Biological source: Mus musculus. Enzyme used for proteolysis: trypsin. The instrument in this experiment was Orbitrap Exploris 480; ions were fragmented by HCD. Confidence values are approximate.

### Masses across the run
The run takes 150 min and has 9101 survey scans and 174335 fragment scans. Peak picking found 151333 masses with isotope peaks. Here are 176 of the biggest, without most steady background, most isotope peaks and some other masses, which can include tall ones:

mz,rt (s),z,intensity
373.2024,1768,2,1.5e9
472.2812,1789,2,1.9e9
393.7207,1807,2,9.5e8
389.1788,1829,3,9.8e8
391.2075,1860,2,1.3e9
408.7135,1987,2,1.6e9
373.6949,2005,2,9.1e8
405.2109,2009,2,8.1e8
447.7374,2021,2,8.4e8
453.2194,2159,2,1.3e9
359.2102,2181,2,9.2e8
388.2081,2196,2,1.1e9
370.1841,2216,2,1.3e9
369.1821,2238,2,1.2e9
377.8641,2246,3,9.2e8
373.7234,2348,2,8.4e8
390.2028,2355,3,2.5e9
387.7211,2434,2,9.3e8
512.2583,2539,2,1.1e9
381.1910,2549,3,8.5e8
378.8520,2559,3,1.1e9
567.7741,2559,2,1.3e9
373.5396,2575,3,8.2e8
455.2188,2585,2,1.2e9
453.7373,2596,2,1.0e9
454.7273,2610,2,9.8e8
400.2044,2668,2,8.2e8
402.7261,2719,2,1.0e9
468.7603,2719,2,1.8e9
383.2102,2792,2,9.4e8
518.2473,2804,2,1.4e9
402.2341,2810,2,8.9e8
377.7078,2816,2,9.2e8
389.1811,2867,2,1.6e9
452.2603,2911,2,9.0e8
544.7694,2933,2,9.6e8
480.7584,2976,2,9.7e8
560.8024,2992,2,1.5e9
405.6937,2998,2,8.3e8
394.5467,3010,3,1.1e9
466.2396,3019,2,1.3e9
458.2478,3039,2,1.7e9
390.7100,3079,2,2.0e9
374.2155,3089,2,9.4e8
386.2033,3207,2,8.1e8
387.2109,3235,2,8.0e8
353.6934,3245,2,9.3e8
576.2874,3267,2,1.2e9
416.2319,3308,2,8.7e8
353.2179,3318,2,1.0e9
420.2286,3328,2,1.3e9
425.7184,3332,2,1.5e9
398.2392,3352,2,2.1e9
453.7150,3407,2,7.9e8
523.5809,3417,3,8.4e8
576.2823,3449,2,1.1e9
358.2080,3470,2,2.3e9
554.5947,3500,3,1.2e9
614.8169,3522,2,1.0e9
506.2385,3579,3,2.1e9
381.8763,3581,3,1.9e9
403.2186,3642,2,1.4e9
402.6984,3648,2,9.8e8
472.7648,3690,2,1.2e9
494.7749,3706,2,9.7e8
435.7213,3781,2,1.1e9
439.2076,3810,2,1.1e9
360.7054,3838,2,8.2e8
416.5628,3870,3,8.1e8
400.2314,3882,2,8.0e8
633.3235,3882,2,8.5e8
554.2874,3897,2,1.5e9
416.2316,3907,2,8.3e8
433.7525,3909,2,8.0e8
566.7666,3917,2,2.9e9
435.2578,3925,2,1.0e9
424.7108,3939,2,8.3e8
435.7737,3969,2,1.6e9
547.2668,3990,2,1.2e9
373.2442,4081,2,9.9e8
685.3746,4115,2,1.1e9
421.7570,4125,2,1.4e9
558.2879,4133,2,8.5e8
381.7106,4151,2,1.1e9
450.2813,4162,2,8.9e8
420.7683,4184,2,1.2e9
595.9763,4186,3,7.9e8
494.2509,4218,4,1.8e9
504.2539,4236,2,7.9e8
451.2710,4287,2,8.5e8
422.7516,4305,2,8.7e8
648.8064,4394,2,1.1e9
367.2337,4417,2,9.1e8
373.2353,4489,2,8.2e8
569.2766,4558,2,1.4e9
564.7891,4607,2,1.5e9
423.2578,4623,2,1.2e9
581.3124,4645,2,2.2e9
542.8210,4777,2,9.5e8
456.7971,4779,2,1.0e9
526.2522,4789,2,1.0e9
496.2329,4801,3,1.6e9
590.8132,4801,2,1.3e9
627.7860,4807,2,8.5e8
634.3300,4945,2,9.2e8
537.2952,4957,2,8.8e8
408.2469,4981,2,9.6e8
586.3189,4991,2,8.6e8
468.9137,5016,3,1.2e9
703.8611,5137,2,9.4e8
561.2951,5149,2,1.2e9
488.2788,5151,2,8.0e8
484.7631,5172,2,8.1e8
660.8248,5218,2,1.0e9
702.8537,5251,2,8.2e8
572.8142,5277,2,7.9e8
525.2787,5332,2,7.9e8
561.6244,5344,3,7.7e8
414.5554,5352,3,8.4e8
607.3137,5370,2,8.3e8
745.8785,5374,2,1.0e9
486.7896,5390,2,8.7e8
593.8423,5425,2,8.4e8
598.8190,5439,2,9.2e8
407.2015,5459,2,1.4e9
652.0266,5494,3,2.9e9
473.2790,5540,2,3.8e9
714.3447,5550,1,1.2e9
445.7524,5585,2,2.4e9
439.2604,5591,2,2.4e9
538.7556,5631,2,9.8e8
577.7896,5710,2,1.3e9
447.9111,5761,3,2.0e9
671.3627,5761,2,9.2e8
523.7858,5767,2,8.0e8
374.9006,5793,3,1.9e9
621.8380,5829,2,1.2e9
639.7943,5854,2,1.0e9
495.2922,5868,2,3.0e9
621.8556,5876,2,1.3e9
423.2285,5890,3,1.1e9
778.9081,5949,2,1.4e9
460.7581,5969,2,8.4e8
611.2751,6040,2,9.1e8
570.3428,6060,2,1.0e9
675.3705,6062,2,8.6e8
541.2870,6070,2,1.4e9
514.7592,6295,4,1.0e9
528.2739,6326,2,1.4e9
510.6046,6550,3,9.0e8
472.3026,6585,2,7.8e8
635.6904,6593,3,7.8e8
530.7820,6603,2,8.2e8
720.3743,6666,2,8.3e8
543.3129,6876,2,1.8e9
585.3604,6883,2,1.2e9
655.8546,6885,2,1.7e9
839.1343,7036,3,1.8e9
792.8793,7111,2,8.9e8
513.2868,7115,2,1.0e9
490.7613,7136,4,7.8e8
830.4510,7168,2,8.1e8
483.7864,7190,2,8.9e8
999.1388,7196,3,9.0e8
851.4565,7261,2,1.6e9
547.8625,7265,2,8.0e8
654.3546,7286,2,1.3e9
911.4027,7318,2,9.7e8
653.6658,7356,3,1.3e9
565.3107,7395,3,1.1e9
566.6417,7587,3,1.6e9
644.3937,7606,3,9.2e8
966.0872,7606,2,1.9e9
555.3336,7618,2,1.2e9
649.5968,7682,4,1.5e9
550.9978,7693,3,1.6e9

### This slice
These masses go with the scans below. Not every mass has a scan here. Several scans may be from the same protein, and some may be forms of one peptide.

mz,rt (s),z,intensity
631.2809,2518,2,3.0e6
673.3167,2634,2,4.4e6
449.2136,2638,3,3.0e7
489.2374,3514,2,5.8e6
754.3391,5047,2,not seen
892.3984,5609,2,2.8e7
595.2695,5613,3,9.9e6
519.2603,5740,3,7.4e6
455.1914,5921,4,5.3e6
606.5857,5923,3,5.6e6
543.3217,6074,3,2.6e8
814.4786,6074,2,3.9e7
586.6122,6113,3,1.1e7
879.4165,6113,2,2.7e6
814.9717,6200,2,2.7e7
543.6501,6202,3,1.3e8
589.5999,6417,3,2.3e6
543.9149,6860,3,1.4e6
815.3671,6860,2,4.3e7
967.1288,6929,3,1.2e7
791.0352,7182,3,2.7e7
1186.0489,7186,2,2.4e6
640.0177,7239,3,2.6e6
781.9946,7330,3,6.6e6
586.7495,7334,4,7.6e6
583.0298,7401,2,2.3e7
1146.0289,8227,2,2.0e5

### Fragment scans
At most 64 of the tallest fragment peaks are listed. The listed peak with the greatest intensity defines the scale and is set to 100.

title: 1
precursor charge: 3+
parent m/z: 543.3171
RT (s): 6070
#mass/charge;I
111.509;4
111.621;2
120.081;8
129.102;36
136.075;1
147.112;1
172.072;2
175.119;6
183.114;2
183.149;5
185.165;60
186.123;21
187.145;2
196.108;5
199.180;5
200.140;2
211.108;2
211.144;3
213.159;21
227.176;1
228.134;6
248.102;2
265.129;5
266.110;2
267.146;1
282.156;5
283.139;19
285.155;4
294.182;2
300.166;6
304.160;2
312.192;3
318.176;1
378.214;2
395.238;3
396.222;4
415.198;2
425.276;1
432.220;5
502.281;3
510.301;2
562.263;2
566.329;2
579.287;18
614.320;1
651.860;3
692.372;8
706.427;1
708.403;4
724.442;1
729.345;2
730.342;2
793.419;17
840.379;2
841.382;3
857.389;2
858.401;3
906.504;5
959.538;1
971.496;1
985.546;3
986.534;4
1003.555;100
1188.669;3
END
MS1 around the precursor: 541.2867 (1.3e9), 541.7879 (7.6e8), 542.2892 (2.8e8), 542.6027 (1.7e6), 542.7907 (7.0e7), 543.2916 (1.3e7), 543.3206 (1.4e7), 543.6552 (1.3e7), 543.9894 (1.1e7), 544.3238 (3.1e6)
What each peak is: immonium F = 120.081, NG internal = 172.072, y1 = 175.119, PI-CO internal = 183.149, a2 = 185.165, GK internal = 186.123, IN-CO internal = 200.140, PI internal = 211.144, b2 = 213.159, IN internal = 228.134, ING internal = 285.155, PIT-H2O internal = 294.182, NGK internal = 300.166, y2 = 304.160, PIT internal = 312.192, y3-NH3 = 415.198, PITI internal = 425.276, y3 = 432.220, y8++ = 502.281, y4-NH3 = 562.263, y9++ = 566.329, y4 = 579.287, y11++ = 651.860, y5 = 692.372, y12++ = 708.403, y6 = 793.419, y7 = 906.504, y8-H2O = 985.546, y8-NH3 = 986.534, y8 = 1003.555, y10 = 1188.669
Call: LVINGKPITIFQER, probability 90%

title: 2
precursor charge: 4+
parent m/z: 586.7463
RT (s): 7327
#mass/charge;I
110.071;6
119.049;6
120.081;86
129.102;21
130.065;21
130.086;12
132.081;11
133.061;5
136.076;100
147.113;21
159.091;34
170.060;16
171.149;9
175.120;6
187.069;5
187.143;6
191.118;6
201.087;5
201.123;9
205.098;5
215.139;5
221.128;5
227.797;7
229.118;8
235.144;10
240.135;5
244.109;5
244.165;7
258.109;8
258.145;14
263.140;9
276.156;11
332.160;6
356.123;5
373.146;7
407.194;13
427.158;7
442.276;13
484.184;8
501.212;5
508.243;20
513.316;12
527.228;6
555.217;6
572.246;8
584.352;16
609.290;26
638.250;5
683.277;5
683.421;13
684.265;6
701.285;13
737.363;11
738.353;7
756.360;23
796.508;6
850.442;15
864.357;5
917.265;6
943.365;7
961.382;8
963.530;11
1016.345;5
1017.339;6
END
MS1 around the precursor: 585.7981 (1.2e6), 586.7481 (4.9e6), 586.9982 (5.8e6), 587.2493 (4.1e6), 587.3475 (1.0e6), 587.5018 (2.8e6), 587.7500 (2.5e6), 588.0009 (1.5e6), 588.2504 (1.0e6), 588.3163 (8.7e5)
What each peak is: immonium F = 120.081, y1-H2O = 129.102, y1-NH3 = 130.086, immonium Y = 136.076, y1 = 147.113, immonium W = 159.091, EA internal = 201.087, VE-CO internal = 201.123, VE internal = 229.118, YV-CO internal = 235.144, b2 = 244.109, GEA internal = 258.109, y2-H2O = 258.145, YV internal = 263.140, y2 = 276.156, b3 = 373.146, y3 = 407.194, b5 = 501.212, y4 = 508.243, b6 = 572.246, y5 = 609.290, y6-H2O = 738.353, y6 = 756.360, b8 = 917.265
Call: WGEAGAEYVVESTGVFTTMEK and an iron(III) ion in place of three protons (+52.911 Da), position not fixed by the fragments, probability 90%

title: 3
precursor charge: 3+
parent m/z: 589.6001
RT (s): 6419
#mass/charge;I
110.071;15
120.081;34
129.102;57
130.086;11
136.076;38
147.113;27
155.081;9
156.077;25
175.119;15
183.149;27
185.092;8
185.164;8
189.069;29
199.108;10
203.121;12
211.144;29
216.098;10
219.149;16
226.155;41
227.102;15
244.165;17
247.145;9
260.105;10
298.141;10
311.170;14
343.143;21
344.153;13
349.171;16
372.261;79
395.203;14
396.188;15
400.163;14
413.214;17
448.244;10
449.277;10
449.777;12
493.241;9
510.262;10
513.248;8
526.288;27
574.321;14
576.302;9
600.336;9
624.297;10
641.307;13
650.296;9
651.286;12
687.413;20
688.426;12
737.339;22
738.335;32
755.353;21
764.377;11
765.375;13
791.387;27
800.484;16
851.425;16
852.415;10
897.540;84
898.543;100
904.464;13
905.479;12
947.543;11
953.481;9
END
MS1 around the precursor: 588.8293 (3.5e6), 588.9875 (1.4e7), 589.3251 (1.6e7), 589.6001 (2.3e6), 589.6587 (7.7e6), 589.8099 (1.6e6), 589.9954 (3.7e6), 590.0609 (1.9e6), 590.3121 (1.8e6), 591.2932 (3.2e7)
What each peak is: no ion series assigned
Call: no confident match

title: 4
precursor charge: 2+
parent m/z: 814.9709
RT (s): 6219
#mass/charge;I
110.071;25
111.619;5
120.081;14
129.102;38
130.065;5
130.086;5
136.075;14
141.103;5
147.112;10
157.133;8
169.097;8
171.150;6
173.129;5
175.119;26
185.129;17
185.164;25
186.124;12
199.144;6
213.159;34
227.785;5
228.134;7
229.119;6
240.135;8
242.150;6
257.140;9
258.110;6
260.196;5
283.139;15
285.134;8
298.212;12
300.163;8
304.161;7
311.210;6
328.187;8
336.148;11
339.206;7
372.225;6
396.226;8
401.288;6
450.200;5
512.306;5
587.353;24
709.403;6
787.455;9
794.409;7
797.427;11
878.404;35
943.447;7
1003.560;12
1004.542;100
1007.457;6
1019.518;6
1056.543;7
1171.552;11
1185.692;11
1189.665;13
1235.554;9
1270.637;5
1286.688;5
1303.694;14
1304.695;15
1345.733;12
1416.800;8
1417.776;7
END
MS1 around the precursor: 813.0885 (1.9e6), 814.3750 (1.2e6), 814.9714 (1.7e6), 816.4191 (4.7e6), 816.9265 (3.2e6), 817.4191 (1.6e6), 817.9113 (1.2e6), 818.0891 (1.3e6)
Compared with scan 1, the neutral mass is about 1.00 Da heavier. Shared peaks include that scan's b2, y1 and y2. Moved by the same mass: scan 1's y6 to 794.409, y8 to 1004.542, y10 to 1189.665.
What each peak is: immonium F = 120.081, y1 = 175.119, a2 = 185.164, b2 = 213.159, y2 = 304.161, y6 = 794.409, y8 = 1004.542, y10 = 1189.665, y11-NH3 = 1286.688, y11 = 1303.694, y11 isotope = 1304.695, y12 = 1416.800
Call: LVINGKPITIFQ[Deamidated]ER, probability 95%

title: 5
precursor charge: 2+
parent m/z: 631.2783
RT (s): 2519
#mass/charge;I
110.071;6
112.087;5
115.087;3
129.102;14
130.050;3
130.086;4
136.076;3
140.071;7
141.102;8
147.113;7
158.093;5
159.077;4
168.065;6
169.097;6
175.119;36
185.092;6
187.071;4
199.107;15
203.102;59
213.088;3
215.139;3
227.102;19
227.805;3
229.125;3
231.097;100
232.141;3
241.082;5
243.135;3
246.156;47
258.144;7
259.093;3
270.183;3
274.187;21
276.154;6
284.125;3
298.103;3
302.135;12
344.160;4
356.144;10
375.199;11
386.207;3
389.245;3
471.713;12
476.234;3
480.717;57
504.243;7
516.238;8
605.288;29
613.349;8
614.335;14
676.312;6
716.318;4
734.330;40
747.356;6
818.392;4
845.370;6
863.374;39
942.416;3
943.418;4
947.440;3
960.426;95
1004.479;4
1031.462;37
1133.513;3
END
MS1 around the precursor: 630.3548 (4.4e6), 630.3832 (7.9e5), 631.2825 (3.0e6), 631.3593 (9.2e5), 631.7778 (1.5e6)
What each peak is: immonium R-NH3 = 112.087, AP-CO internal = 141.102, y1-NH3 = 158.093, AP internal = 169.097, y1 = 175.119, PE-CO internal = 199.107, a2 = 203.102, b2-H2O = 213.088, PE internal = 227.102, b2 = 231.097, EE-H2O internal = 241.082, EE internal = 259.093, b3-H2O = 284.125, b3 = 302.135, PEE internal = 356.144, y3 = 375.199, y8-H2O++ = 471.713, y8++ = 480.717, y4 = 504.243, y9++ = 516.238, y5 = 605.288, y6-H2O = 716.318, y6 = 734.330, y7-H2O = 845.370, y7 = 863.374, y8-H2O = 942.416, y8-H2O isotope = 943.418, y8 = 960.426, y9 = 1031.462
Call: TEAPEETEAER, probability 99%
Another precursor seems to contribute: EGEEAAAEAEEK/2 at m/z 631.77, with y1 = 147.113, b2 = 187.071, y2 = 276.154, y4 = 476.234, y6 = 676.312, y7 = 747.356, y8 = 818.392

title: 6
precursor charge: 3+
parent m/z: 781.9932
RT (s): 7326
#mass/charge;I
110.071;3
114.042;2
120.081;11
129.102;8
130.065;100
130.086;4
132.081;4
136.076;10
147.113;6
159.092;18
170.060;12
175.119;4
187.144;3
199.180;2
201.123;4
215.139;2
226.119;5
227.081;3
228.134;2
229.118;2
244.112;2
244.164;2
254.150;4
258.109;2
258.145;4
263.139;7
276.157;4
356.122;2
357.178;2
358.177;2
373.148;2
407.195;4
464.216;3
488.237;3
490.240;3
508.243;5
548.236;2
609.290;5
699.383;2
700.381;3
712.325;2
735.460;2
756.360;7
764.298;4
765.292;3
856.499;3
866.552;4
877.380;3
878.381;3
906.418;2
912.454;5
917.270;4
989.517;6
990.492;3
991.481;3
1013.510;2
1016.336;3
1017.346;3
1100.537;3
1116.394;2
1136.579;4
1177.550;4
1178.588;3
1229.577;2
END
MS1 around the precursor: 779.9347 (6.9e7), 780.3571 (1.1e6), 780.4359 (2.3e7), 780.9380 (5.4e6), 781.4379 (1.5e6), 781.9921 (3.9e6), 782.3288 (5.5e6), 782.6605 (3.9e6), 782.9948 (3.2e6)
The same neutral mass as scan 2, in a different charge state and at about the same time. The peaks in common include scan 2's b3, b8, y1, y2, y3, y4, y5 and y6.
What each peak is: immonium F = 120.081, y1-H2O = 129.102, y1-NH3 = 130.086, immonium Y = 136.076, y1 = 147.113, immonium W = 159.092, b2 = 244.112, GEA internal = 258.109, y2-H2O = 258.145, y2 = 276.157, b3 = 373.148, y3 = 407.195, y4-H2O = 490.240, y4 = 508.243, y5 = 609.290, y6 = 756.360, y8 = 912.454, b8 = 917.270, y9 = 1013.510, b9 = 1016.336, b9 isotope = 1017.346, y10 = 1100.537, y11 = 1229.577
Call: WGEAGAEYVVESTGVFTTMEK with an iron(III) ion in place of three protons (+52.911 Da); the site is not settled, probability 90%

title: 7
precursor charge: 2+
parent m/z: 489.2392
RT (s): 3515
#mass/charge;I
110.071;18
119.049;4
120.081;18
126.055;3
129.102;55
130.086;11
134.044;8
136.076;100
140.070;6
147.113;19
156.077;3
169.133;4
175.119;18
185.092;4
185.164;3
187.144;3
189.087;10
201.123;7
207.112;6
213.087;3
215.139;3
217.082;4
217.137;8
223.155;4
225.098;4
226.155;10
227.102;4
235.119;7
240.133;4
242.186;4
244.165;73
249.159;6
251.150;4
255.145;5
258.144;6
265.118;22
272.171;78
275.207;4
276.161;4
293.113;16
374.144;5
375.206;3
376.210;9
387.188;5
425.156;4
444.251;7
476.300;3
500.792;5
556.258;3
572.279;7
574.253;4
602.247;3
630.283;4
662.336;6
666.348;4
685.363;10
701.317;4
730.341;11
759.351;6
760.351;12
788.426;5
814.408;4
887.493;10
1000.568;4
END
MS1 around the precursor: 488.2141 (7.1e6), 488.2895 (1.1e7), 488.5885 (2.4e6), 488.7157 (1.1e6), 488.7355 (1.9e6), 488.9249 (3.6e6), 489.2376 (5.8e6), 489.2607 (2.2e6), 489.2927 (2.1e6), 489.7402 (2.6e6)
What each peak is: immonium Y = 136.076, y1 = 175.119, y2-NH3 = 255.145, a2 = 265.118, y2 = 272.171, b2 = 293.113, y5 = 572.279, b5-NH3 = 574.253, y6 = 685.363, y7 = 814.408
Call: YEINADPR, probability 99%

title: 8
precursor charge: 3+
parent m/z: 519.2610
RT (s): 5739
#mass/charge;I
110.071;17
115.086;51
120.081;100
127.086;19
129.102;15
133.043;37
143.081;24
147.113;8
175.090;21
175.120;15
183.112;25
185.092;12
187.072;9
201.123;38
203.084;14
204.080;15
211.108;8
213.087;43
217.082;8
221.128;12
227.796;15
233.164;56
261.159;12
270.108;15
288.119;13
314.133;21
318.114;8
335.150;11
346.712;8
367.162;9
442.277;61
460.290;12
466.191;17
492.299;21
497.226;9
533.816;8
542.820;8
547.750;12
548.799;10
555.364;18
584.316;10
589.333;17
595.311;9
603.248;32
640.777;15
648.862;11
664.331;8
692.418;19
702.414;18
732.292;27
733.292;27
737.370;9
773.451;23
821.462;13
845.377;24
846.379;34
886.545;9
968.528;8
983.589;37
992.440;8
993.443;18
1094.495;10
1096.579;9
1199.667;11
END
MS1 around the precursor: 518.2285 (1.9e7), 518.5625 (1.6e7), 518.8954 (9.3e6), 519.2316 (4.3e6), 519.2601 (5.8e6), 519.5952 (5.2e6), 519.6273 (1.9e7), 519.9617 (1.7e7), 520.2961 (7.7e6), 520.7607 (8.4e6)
What each peak is: immonium H = 110.071, immonium F = 120.081, immonium C(cam) = 133.043, y1 = 175.120, a2 = 201.123, b2-H2O = 211.108, y6++ = 346.712, y4 = 442.277, y10++ = 548.799, y5 = 555.364, y11++ = 584.316, y12++ = 664.331, y6 = 692.418, y7 = 821.462, y8 = 968.528, y10 = 1096.579
Call: EVC[Carbamidomethyl]AGAFEHLPGLR, probability 99%
Another precursor seems to contribute: LFPDTPLALEANKK/3 at m/z 519.63, with y1 = 147.113, b2 = 261.159, y4 = 460.290, y5 = 589.333, y6 = 702.414, y7 = 773.451, y9 = 983.589, y11 = 1199.667

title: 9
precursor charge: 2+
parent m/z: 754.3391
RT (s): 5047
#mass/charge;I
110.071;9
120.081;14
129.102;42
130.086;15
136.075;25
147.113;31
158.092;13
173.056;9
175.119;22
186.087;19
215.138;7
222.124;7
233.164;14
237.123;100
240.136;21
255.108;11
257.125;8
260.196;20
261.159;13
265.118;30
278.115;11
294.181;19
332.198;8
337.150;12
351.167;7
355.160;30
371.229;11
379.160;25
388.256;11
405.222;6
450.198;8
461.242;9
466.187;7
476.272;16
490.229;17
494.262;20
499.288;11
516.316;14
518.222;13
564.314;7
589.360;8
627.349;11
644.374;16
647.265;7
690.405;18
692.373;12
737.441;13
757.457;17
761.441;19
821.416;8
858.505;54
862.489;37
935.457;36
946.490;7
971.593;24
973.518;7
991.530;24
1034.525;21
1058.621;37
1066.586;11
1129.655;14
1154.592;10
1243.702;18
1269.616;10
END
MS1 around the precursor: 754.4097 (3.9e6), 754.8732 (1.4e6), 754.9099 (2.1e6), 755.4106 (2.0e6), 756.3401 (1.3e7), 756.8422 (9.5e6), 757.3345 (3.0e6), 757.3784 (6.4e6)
What each peak is: immonium F = 120.081, y1-NH3 = 158.092, b2 = 173.056, y1 = 175.119, y4 = 564.314, y5 = 692.373, y6 = 821.416, y7 = 935.457, y8 = 1034.525
Call: DGDGEVNEQEFLR, probability 90%
Another precursor seems to contribute: TYNASITLQQQLK/2 at m/z 754.41, with y1 = 147.113, y2 = 260.196, b2 = 265.118, b3 = 379.160, y3 = 388.256, b4 = 450.198, y4 = 516.316, y5 = 644.374, y6 = 757.457, y7 = 858.505, y8 = 971.593, y9 = 1058.621, y10 = 1129.655, y11 = 1243.702

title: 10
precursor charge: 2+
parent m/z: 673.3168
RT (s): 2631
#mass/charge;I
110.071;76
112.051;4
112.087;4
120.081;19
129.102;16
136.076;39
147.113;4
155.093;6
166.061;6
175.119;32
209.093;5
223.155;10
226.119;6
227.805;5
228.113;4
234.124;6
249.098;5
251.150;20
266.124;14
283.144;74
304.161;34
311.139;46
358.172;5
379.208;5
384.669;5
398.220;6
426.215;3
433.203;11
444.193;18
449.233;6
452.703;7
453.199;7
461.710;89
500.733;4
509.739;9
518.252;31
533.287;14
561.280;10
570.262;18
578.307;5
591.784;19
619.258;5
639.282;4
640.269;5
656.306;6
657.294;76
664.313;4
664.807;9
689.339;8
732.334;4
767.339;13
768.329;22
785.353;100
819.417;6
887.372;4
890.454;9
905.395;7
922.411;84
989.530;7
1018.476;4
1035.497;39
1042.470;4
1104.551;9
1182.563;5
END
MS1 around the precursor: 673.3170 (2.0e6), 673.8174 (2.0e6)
What each peak is: immonium H = 110.071, immonium R-NH3 = 112.087, immonium F = 120.081, immonium Y = 136.076, y1 = 175.119, LH-CO internal = 223.155, LH internal = 251.150, HQ internal = 266.124, a2 = 283.144, y2 = 304.161, b2 = 311.139, LHQ internal = 379.208, y6-NH3++ = 384.669, FLH internal = 398.220, y3 = 433.203, y7-H2O++ = 452.703, y7-NH3++ = 453.199, y7++ = 461.710, y8-NH3++ = 509.739, y8++ = 518.252, a4 = 533.287, b4 = 561.280, y4 = 570.262, y9++ = 591.784, y5-H2O = 639.282, y5-NH3 = 640.269, y5 = 657.294, precursor-H2O++ = 664.313, precursor-NH3++ = 664.807, b5 = 689.339, y6-H2O = 767.339, y6-NH3 = 768.329, y6 = 785.353, y7 = 922.411, y8-NH3 = 1018.476, y8 = 1035.497, b8 = 1042.470, y9 = 1182.563
Call: YFLHQSHEER, probability 99%

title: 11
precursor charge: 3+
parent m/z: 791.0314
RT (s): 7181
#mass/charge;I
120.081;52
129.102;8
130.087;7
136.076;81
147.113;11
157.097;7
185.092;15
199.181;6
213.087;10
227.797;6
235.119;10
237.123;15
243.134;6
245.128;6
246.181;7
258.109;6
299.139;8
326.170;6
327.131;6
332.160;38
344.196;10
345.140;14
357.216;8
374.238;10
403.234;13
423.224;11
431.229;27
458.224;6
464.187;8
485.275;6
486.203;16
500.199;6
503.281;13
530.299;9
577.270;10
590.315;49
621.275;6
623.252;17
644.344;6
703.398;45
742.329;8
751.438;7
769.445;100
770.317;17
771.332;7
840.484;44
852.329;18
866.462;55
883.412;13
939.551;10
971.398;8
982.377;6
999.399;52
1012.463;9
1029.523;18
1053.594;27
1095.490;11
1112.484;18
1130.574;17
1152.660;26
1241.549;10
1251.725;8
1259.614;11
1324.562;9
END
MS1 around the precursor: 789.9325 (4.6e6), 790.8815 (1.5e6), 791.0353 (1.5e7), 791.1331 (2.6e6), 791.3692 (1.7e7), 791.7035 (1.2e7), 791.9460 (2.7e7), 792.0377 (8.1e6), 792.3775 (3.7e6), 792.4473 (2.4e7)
What each peak is: immonium F = 120.081, y1-H2O = 129.102, y1-NH3 = 130.087, immonium Y = 136.076, y1 = 147.113, DP internal = 213.087, PH internal = 235.119, IE internal = 243.134, y2 = 246.181, EQ internal = 258.109, a3 = 299.139, b3 = 327.131, SEQ internal = 345.140, y3-NH3 = 357.216, y3 = 374.238, LSEQ internal = 458.224, b4 = 464.187, y4-H2O = 485.275, b8++ = 500.199, y4 = 503.281, b5 = 577.270, y5 = 590.315, b10++ = 621.275, y6 = 703.398, b7 = 852.329, y7 = 866.462, a8 = 971.398, b8-NH3 = 982.377, b8 = 999.399, y8 = 1029.523, b9 = 1112.484, y9 = 1130.574, y10 = 1259.614, b11-H2O = 1324.562
Call: NDPHLC[Carbamidomethyl]DFIETYYLSEQVK, probability 99%
Another precursor seems to contribute: SPFVVNVAPPLDLSK/2 at m/z 791.95, with b2 = 185.092, b3 = 332.160, b4 = 431.229, b5 = 530.299, b6 = 644.344, y7 = 769.445, y8 = 840.484, y9 = 939.551, y10 = 1053.594, y11 = 1152.660, y12 = 1251.725

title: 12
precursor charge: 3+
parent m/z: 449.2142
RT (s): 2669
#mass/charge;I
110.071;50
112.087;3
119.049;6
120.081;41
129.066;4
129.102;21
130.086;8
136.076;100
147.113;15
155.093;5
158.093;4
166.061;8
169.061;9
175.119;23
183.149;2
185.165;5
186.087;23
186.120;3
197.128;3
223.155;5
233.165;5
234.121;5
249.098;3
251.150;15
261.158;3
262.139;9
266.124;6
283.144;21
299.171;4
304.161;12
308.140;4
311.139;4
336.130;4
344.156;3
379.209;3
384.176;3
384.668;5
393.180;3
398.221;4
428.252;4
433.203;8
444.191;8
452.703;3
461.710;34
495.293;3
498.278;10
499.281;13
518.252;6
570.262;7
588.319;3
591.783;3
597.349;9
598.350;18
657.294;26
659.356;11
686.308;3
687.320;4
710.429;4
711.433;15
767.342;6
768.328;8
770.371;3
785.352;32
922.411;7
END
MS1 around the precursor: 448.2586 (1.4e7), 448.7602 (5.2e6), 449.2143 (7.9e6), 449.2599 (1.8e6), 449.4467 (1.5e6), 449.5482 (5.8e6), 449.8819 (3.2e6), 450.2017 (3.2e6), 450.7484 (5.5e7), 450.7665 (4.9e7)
The same neutral mass as scan 10, at another charge. Recurring here: scan 10's y3, y4, y5, y6, y7, y7++, y8++ and y9++.
What each peak is: immonium H = 110.071, immonium R-NH3 = 112.087, immonium F = 120.081, immonium Y = 136.076, y1-NH3 = 158.093, y1 = 175.119, LH-CO internal = 223.155, FL-CO internal = 233.165, LH internal = 251.150, FL internal = 261.158, HQ internal = 266.124, a2 = 283.144, y2 = 304.161, y7+++ = 308.140, b2 = 311.139, LHQ internal = 379.209, y6-H2O++ = 384.176, y6-NH3++ = 384.668, y6++ = 393.180, FLH internal = 398.221, y3 = 433.203, y7-H2O++ = 452.703, y7++ = 461.710, y8++ = 518.252, y4 = 570.262, y9++ = 591.783, y5 = 657.294, y6-H2O = 767.342, y6-NH3 = 768.328, y6 = 785.352, y7 = 922.411
Call: YFLHQSHEER, probability 99%

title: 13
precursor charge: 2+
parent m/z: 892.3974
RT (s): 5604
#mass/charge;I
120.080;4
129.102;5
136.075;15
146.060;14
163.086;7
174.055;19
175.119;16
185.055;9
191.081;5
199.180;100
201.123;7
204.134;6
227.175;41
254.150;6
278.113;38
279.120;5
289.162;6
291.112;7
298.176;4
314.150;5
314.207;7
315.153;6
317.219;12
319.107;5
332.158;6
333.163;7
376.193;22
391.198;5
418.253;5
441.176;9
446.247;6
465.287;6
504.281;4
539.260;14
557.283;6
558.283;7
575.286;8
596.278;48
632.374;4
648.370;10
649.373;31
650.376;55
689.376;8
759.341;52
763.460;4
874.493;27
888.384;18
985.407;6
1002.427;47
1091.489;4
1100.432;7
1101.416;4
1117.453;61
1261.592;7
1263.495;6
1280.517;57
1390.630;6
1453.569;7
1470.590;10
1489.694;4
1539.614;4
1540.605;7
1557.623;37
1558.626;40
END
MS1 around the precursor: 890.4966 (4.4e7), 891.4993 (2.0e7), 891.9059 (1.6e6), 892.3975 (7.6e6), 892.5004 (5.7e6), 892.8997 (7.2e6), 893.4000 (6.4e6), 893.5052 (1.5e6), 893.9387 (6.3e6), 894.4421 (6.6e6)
What each peak is: immonium Y = 136.075, y1 = 175.119, a2 = 199.180, IS internal = 201.123, b2 = 227.175, SW[Trp->Kynurenin] internal = 278.113, y2 = 289.162, b3 = 314.207, y3 = 376.193, ISW[Trp->Kynurenin] internal = 391.198, SW[Trp->Kynurenin]Y internal = 441.176, b4 = 504.281, y4 = 539.260, y5 = 596.278, y6 = 759.341, y7 = 888.384, y8-NH3 = 985.407, y8 = 1002.427, y9-NH3 = 1100.432, y9 = 1117.453, y10-NH3 = 1263.495, y10 = 1280.517, y11-NH3 = 1453.569, y11 = 1470.590, y12-H2O = 1539.614, y12-NH3 = 1540.605, y12 = 1557.623, y12 isotope = 1558.626
Call: LISW[Trp->Kynurenin]YDNEYGYSNR, probability 90%

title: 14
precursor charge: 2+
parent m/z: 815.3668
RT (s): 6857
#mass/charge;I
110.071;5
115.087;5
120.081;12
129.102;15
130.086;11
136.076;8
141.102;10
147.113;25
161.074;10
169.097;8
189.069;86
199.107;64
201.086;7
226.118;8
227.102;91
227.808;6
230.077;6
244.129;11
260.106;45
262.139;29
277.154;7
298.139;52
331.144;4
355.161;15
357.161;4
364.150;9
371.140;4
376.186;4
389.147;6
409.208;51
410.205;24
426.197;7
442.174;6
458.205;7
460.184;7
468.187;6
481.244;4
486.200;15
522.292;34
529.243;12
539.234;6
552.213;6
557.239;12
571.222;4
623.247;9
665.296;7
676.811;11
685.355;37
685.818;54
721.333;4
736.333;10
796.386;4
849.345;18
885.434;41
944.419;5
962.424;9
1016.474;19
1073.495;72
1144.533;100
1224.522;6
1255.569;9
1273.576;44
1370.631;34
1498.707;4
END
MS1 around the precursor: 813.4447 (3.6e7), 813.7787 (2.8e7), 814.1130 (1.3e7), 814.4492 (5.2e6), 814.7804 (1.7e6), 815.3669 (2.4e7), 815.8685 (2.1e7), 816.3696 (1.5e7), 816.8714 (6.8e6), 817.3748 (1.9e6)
What each peak is: immonium F = 120.081, y1-H2O = 129.102, y1-NH3 = 130.086, immonium Y = 136.076, AP-CO internal = 141.102, y1 = 147.113, a2 = 161.074, AP internal = 169.097, b2 = 189.069, PE-CO internal = 199.107, EA internal = 201.086, GAP internal = 226.118, PE internal = 227.102, y2-H2O = 244.129, b3 = 260.106, y2 = 262.139, YL internal = 277.154, APE internal = 298.139, AGMA internal = 331.144, GAPE internal = 355.161, b4 = 357.161, AEY internal = 364.150, LFD internal = 376.186, EAGM internal = 389.147, y3 = 409.208, a5 = 458.205, b5-H2O = 468.187, b5 = 486.200, y4 = 522.292, a6 = 529.243, b6 = 557.239, y12-H2O++ = 676.811, y5 = 685.355, y12++ = 685.818, y13++ = 721.333, y6-H2O = 796.386, y7 = 885.434, y8 = 1016.474, y9 = 1073.495, y10 = 1144.533, y11-H2O = 1255.569, y11 = 1273.576, y12 = 1370.631
Call: MGAPEAGMAEYLFDK, probability 99%

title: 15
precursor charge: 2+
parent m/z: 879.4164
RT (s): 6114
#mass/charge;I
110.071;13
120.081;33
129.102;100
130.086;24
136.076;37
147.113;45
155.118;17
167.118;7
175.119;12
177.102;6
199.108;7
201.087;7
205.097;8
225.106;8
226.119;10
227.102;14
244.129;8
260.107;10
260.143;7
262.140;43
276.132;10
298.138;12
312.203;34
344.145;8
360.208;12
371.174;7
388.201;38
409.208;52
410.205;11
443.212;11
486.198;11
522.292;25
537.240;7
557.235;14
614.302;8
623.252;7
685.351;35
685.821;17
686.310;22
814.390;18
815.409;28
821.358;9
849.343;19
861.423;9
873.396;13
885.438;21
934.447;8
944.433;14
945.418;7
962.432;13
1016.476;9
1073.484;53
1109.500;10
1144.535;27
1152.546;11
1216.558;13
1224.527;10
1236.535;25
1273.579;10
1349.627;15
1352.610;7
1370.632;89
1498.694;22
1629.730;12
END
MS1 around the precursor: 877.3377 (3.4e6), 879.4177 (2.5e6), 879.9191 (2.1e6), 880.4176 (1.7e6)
Relative to scan 14, the neutral mass is about 128.10 Da heavier. Recurring here: that scan's y4, y5, y7, y8, y10, y11, y12 and y12++. Shifted by that mass: scan 14's b3 to 388.201 (b4 here), b5 to 614.302 (b6 here).
What each peak is: immonium F = 120.081, y1-H2O = 129.102, y1-NH3 = 130.086, immonium Y = 136.076, y1 = 147.113, PE-CO internal = 199.108, EA internal = 201.087, GAP internal = 226.119, PE internal = 227.102, y2-H2O = 244.129, MGA internal = 260.107, b2 = 260.143, y2 = 262.140, APE internal = 298.138, a4 = 360.208, b4-NH3 = 371.174, b4 = 388.201, y3 = 409.208, y4 = 522.292, b11++ = 537.240, PEAGMA internal = 557.235, b6 = 614.302, y5 = 685.351, y12++ = 685.821, b9 = 873.396, y7 = 885.438, b10 = 944.433, y8 = 1016.476, b11 = 1073.484, y10 = 1144.535, b12 = 1236.535, y11 = 1273.579, b13 = 1349.627, y12-H2O = 1352.610, y12 = 1370.632, y14 = 1498.694, y15 = 1629.730
Call: KMGAPEAGMAEYLFDK, probability 99%

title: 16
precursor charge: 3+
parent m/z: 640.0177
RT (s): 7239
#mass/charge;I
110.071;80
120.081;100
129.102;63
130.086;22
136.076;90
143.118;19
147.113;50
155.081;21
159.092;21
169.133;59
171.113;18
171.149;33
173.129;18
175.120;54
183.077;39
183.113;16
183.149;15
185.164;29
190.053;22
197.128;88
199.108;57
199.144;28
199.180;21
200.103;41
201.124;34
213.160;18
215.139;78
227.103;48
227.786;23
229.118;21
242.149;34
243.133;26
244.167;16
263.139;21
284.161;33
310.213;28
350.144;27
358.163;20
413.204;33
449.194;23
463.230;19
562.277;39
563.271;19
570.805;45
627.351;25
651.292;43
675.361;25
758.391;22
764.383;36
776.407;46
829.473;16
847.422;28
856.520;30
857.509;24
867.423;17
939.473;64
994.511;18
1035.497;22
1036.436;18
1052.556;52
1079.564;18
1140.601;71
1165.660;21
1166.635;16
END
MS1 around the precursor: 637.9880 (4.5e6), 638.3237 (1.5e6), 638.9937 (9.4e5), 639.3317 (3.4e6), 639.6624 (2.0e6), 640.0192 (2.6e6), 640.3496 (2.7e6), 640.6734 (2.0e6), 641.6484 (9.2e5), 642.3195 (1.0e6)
What each peak is: immonium H = 110.071, immonium F = 120.081, y1-H2O = 129.102, y1-NH3 = 130.086, y1 = 147.113, a2 = 215.139, b2 = 243.133, PVL internal = 310.213, y10++ = 570.805, y11++ = 627.351, y10 = 1140.601
Call: ELPEPVLPADLHEALFK, probability 90%

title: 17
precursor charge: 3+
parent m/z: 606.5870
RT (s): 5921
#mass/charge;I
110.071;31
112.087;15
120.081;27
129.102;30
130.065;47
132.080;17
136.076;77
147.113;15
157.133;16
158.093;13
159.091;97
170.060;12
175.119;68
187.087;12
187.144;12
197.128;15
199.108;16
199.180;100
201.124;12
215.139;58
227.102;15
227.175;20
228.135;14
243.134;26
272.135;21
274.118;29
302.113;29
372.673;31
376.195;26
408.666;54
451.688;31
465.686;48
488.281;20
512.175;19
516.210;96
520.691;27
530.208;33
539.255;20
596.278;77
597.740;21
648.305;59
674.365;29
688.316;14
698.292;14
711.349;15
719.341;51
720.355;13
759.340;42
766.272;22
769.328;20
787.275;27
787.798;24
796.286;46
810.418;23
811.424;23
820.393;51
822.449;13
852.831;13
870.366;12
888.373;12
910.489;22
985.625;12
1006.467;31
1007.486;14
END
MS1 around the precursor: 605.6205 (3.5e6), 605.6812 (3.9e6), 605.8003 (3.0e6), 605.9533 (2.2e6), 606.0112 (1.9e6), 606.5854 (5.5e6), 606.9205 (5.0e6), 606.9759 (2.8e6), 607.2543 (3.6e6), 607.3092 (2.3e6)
Against scan 13, the neutral mass is about 33.96 Da heavier. Shared peaks include that scan's b2, y1, y3, y4, y5, y6 and y7.
What each peak is: immonium R-NH3 = 112.087, immonium Y = 136.076, y1-NH3 = 158.093, immonium W = 159.091, y1 = 175.119, a2 = 199.180, b2 = 227.175, y2-NH3 = 272.135, y3 = 376.195, y4 = 539.255, y5 = 596.278, y6 = 759.340, y12++ = 796.286, y13++ = 852.831, y7-H2O = 870.366, y7 = 888.373
Call: LISWYDNEYGYSNR with a potassium ion in place of a proton (+37.956 Da) (unlocalised), probability 90%

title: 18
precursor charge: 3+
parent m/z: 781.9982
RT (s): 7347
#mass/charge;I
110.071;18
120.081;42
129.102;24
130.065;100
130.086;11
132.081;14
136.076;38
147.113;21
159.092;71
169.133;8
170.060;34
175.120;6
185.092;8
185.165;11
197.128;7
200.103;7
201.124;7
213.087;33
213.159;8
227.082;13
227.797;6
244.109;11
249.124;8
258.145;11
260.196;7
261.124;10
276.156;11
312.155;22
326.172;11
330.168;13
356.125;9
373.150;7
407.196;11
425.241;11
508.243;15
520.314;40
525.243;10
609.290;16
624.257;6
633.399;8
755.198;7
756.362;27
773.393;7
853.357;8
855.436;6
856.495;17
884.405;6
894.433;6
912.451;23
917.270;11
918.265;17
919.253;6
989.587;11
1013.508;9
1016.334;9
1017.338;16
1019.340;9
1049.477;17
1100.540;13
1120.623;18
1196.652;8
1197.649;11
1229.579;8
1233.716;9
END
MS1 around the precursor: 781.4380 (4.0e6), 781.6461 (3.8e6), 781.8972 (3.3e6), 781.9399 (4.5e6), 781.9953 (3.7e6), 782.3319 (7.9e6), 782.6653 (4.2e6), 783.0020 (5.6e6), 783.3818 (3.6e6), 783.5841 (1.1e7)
Same precursor as scan 6 and at about the same time. Recurring here: that scan's y3, y4, y5, y6, y8, y9, y10 and y11.
What each peak is: immonium F = 120.081, y1-H2O = 129.102, y1-NH3 = 130.086, immonium Y = 136.076, y1 = 147.113, immonium W = 159.092, AGA internal = 200.103, b2 = 244.109, y2-H2O = 258.145, y2 = 276.156, b3 = 373.150, y3 = 407.196, y4 = 508.243, y5 = 609.290, y6 = 756.362, y7 = 855.436, y8-H2O = 894.433, y8 = 912.451, b8 = 917.270, y9 = 1013.508, b9 = 1016.334, y10 = 1100.540, y11 = 1229.579
Call: WGEAGAEYVVESTGVFTTMEK, carrying an iron(III) ion in place of three protons (+52.911 Da) at an undetermined site, probability 90%

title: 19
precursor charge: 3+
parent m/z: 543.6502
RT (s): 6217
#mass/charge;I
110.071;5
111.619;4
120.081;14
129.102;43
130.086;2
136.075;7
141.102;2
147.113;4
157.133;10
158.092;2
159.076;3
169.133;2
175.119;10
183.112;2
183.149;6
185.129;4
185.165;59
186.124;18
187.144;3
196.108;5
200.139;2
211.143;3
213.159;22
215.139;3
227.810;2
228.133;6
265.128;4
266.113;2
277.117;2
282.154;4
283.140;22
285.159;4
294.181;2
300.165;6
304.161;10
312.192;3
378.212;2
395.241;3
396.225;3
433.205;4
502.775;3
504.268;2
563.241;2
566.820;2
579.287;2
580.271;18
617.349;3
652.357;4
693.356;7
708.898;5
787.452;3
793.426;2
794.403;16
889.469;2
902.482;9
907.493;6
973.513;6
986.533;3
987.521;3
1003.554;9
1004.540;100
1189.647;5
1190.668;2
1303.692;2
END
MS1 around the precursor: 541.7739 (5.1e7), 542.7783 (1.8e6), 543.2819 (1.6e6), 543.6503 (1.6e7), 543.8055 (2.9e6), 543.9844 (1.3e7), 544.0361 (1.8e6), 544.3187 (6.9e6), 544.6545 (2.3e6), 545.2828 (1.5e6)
The same neutral mass as scan 4, in a different charge state and at about the same time. Recurring here: scan 4's b2, y1, y2, y6, y8, y10 and y11.
What each peak is: immonium F = 120.081, y1-NH3 = 158.092, y1 = 175.119, PI-CO internal = 183.149, a2 = 185.165, GK internal = 186.124, IT-CO internal = 187.144, IN-CO internal = 200.139, PI internal = 211.143, b2 = 213.159, IT internal = 215.139, IN internal = 228.133, FQ[Deamidated] internal = 277.117, PIT-H2O internal = 294.181, NGK internal = 300.165, y2 = 304.161, PIT internal = 312.192, y3 = 433.205, y8++ = 502.775, y4-NH3 = 563.241, y9++ = 566.820, y4 = 580.271, y11++ = 652.357, y5 = 693.356, y12++ = 708.898, y6 = 794.403, y7-H2O = 889.469, y7 = 907.493, y8-H2O = 986.533, y8-NH3 = 987.521, y8 = 1004.540, y10 = 1189.647, y11 = 1303.692
Call: LVINGKPITIFQ[Deamidated]ER, probability 99%

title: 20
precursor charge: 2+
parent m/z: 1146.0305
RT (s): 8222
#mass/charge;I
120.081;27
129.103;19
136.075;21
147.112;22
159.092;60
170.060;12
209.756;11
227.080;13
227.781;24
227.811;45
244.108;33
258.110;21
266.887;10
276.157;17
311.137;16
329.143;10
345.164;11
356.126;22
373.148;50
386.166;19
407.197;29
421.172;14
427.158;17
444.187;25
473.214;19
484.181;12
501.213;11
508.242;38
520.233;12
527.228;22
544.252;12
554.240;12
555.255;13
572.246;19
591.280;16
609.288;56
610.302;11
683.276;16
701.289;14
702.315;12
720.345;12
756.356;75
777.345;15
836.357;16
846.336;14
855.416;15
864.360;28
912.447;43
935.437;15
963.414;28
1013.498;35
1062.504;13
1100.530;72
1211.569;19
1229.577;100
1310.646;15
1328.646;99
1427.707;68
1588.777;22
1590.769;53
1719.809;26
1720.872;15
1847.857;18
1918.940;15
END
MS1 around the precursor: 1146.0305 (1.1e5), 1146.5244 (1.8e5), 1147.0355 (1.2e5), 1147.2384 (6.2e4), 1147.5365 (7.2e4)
Compared with scan 2, this peptide measures about 52.91 Da lighter. Shared peaks include scan 2's b5, b6, y1, y2, y3, y4, y5 and y6. Shifted by that mass: that scan's b8 to 864.360.
What each peak is: immonium F = 120.081, y1-H2O = 129.103, immonium Y = 136.075, y1 = 147.112, immonium W = 159.092, b2 = 244.108, GEA internal = 258.110, y2 = 276.157, EAGA internal = 329.143, b3 = 373.148, y3 = 407.197, GAEY internal = 421.172, b4 = 444.187, a5 = 473.214, b5 = 501.213, y4 = 508.242, a6 = 544.252, b6-H2O = 554.240, b6 = 572.246, y5-H2O = 591.280, y5 = 609.288, b7-H2O = 683.276, b7 = 701.289, y6 = 756.356, a8 = 836.357, b8-H2O = 846.336, y7 = 855.416, b8 = 864.360, y8 = 912.447, b9 = 963.414, y9 = 1013.498, b10 = 1062.504, y10 = 1100.530, y11-H2O = 1211.569, y11 = 1229.577, y12-H2O = 1310.646, y12 = 1328.646, y13 = 1427.707, y14 = 1590.769, y15 = 1719.809, y17 = 1847.857, y18 = 1918.940
Call: WGEAGAEYVVESTGVFTTMEK, probability 99%

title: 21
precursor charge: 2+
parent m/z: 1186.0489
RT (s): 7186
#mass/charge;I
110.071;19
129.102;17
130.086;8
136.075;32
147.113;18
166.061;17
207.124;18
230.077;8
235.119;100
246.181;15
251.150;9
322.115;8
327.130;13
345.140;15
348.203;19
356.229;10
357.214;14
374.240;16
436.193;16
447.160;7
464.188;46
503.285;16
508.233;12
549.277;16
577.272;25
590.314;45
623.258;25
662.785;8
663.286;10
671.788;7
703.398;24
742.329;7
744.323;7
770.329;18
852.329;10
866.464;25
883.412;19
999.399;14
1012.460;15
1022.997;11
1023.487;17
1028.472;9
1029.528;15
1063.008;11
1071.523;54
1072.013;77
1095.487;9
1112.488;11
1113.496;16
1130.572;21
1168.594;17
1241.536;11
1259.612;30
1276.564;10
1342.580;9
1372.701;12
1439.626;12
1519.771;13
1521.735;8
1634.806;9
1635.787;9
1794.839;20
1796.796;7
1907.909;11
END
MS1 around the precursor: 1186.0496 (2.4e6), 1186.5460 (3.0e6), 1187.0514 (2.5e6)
Same neutral mass as scan 11, at another charge and at about the same time. The peaks in common include that scan's y3, y4, y5, y6, y7, y8, y9 and y10.
What each peak is: immonium H = 110.071, y1-H2O = 129.102, y1-NH3 = 130.086, immonium Y = 136.075, y1 = 147.113, PH-CO internal = 207.124, b2 = 230.077, PH internal = 235.119, y2 = 246.181, HL internal = 251.150, b3 = 327.130, SEQ internal = 345.140, PHL internal = 348.203, y3-H2O = 356.229, y3-NH3 = 357.214, y3 = 374.240, a4 = 436.193, b4-NH3 = 447.160, b4 = 464.188, y4 = 503.285, PHLC[Carbamidomethyl] internal = 508.233, a5 = 549.277, b5 = 577.272, y5 = 590.314, PHLC[Carbamidomethyl]D internal = 623.258, b11-H2O++ = 662.785, b11-NH3++ = 663.286, b11++ = 671.788, y6 = 703.398, b12-H2O++ = 744.323, PHLC[Carbamidomethyl]DF internal = 770.329, b7 = 852.329, y7 = 866.464, b8 = 999.399, y16++ = 1022.997, y8 = 1029.528, y17-NH3++ = 1063.008, y17++ = 1071.523, b9 = 1112.488, y9 = 1130.572, b10 = 1241.536, y10 = 1259.612, b11 = 1342.580, y11 = 1372.701, y12 = 1519.771, y13 = 1634.806, y14 = 1794.839, y15 = 1907.909
Call: NDPHLC[Carbamidomethyl]DFIETYYLSEQVK, probability 99%

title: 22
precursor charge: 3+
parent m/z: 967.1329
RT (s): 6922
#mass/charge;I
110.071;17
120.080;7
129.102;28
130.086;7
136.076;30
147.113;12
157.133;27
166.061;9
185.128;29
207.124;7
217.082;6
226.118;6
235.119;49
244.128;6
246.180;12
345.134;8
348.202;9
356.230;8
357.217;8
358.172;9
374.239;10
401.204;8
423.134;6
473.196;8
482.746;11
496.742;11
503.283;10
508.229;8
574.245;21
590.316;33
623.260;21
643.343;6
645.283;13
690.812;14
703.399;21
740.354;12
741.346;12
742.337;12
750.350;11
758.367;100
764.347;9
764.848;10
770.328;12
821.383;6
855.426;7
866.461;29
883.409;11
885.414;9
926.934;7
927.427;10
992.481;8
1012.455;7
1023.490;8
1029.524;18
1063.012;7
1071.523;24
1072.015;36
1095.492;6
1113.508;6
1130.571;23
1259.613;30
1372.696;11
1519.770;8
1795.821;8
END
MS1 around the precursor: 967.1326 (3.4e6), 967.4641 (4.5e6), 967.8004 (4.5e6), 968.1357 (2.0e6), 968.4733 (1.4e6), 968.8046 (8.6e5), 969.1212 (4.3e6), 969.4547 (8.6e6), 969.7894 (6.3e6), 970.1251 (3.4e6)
Against scan 21, the neutral mass is about 528.29 Da heavier. The peaks in common include that scan's y6, y7, y8, y9, y10, y11, y12 and y17++. Shifted by that mass: scan 21's b2 to 758.367 (b7 here), b3 to 855.426 (b8 here), b4 to 992.481 (b9 here).
What each peak is: immonium H = 110.071, immonium F = 120.080, y1-H2O = 129.102, y1-NH3 = 130.086, immonium Y = 136.076, y1 = 147.113, a2 = 157.133, b2 = 185.128, PH-CO internal = 207.124, TD internal = 217.082, PH internal = 235.119, DK internal = 244.128, y2 = 246.180, PHL internal = 348.202, y3-H2O = 356.230, y3-NH3 = 357.217, DKN internal = 358.172, y3 = 374.239, b4 = 401.204, C[Carbamidomethyl]DF internal = 423.134, DKND internal = 473.196, b9++ = 496.742, y4 = 503.283, y5 = 590.316, PHLC[Carbamidomethyl]D internal = 623.260, b6 = 643.343, b12++ = 690.812, y6 = 703.399, b7-H2O = 740.354, b7-NH3 = 741.346, b7 = 758.367, b13++ = 764.347, b13++ isotope = 764.848, PHLC[Carbamidomethyl]DF internal = 770.328, b8 = 855.426, y7 = 866.461, b15++ = 885.414, b16-H2O++ = 926.934, b16-NH3++ = 927.427, b9 = 992.481, y8 = 1029.524, y17-NH3++ = 1063.012, y17++ = 1071.523, y9 = 1130.571, y10 = 1259.613, y11 = 1372.696, y12 = 1519.770
Call: LATDKNDPHLC[Carbamidomethyl]DFIETYYLSEQVK, probability 99%

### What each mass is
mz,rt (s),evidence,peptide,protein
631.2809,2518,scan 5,TEAPEETEAER,Bcl2l1
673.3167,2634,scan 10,YFLHQSHEER,Fth1
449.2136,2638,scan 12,YFLHQSHEER,Fth1
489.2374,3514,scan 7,YEINADPR,Tpbg
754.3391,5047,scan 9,DGDGEVNEQEFLR,Cetn2
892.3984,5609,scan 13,LISW[Trp->Kynurenin]YDNEYGYSNR,Gapdh
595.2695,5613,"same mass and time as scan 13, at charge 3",LISW[Trp->Kynurenin]YDNEYGYSNR,Gapdh
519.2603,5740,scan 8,EVC[Carbamidomethyl]AGAFEHLPGLR,Tpbg
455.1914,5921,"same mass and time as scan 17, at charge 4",LISWYDNEYGYSNR + a potassium ion in place of a proton (+37.956 Da) (site open),Gapdh
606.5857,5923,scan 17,LISWYDNEYGYSNR + a potassium ion in place of a proton (+37.956 Da) (site open),Gapdh
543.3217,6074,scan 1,LVINGKPITIFQER,Gapdh
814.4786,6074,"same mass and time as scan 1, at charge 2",LVINGKPITIFQER,Gapdh
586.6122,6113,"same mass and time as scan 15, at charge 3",KMGAPEAGMAEYLFDK,Fth1
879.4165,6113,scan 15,KMGAPEAGMAEYLFDK,Fth1
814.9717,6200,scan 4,LVINGKPITIFQ[Deamidated]ER,Gapdh
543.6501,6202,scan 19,LVINGKPITIFQ[Deamidated]ER,Gapdh
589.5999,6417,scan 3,no label,-
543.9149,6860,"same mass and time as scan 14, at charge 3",MGAPEAGMAEYLFDK,Fth1
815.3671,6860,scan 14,MGAPEAGMAEYLFDK,Fth1
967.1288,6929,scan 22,LATDKNDPHLC[Carbamidomethyl]DFIETYYLSEQVK,Fth1
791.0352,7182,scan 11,NDPHLC[Carbamidomethyl]DFIETYYLSEQVK,Fth1
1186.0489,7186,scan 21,NDPHLC[Carbamidomethyl]DFIETYYLSEQVK,Fth1
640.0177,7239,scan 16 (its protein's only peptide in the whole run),ELPEPVLPADLHEALFK,Arhgap11a (rests on one peptide)
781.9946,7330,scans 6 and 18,"WGEAGAEYVVESTGVFTTMEK plus an iron(III) ion in place of three protons (+52.911 Da), site not determined",Gapdh
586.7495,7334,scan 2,"WGEAGAEYVVESTGVFTTMEK and an iron(III) ion in place of three protons (+52.911 Da), position not fixed by the fragments",Gapdh
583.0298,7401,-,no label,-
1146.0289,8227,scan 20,WGEAGAEYVVESTGVFTTMEK,Gapdh

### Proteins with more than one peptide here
- Scans 1, 2, 4, 6, 13, 17, 18, 19 and 20: 3 peptides of Glyceraldehyde-3-phosphate dehydrogenase (Gapdh, P16858). These scans cover residues 65-78, 85-105 and 308-321 of its 333 residues.
- Scans 7 and 8: 2 peptides of Trophoblast glycoprotein (Tpbg, Q9Z0L0). These scans cover residues 132-145 and 409-416 of its 426 residues.
- Scans 10, 11, 12, 14, 15, 21 and 22: 5 peptides of Ferritin heavy chain (Fth1, P09528). These scans cover residues 55-64, 121-144 and 158-173 of its 182 residues.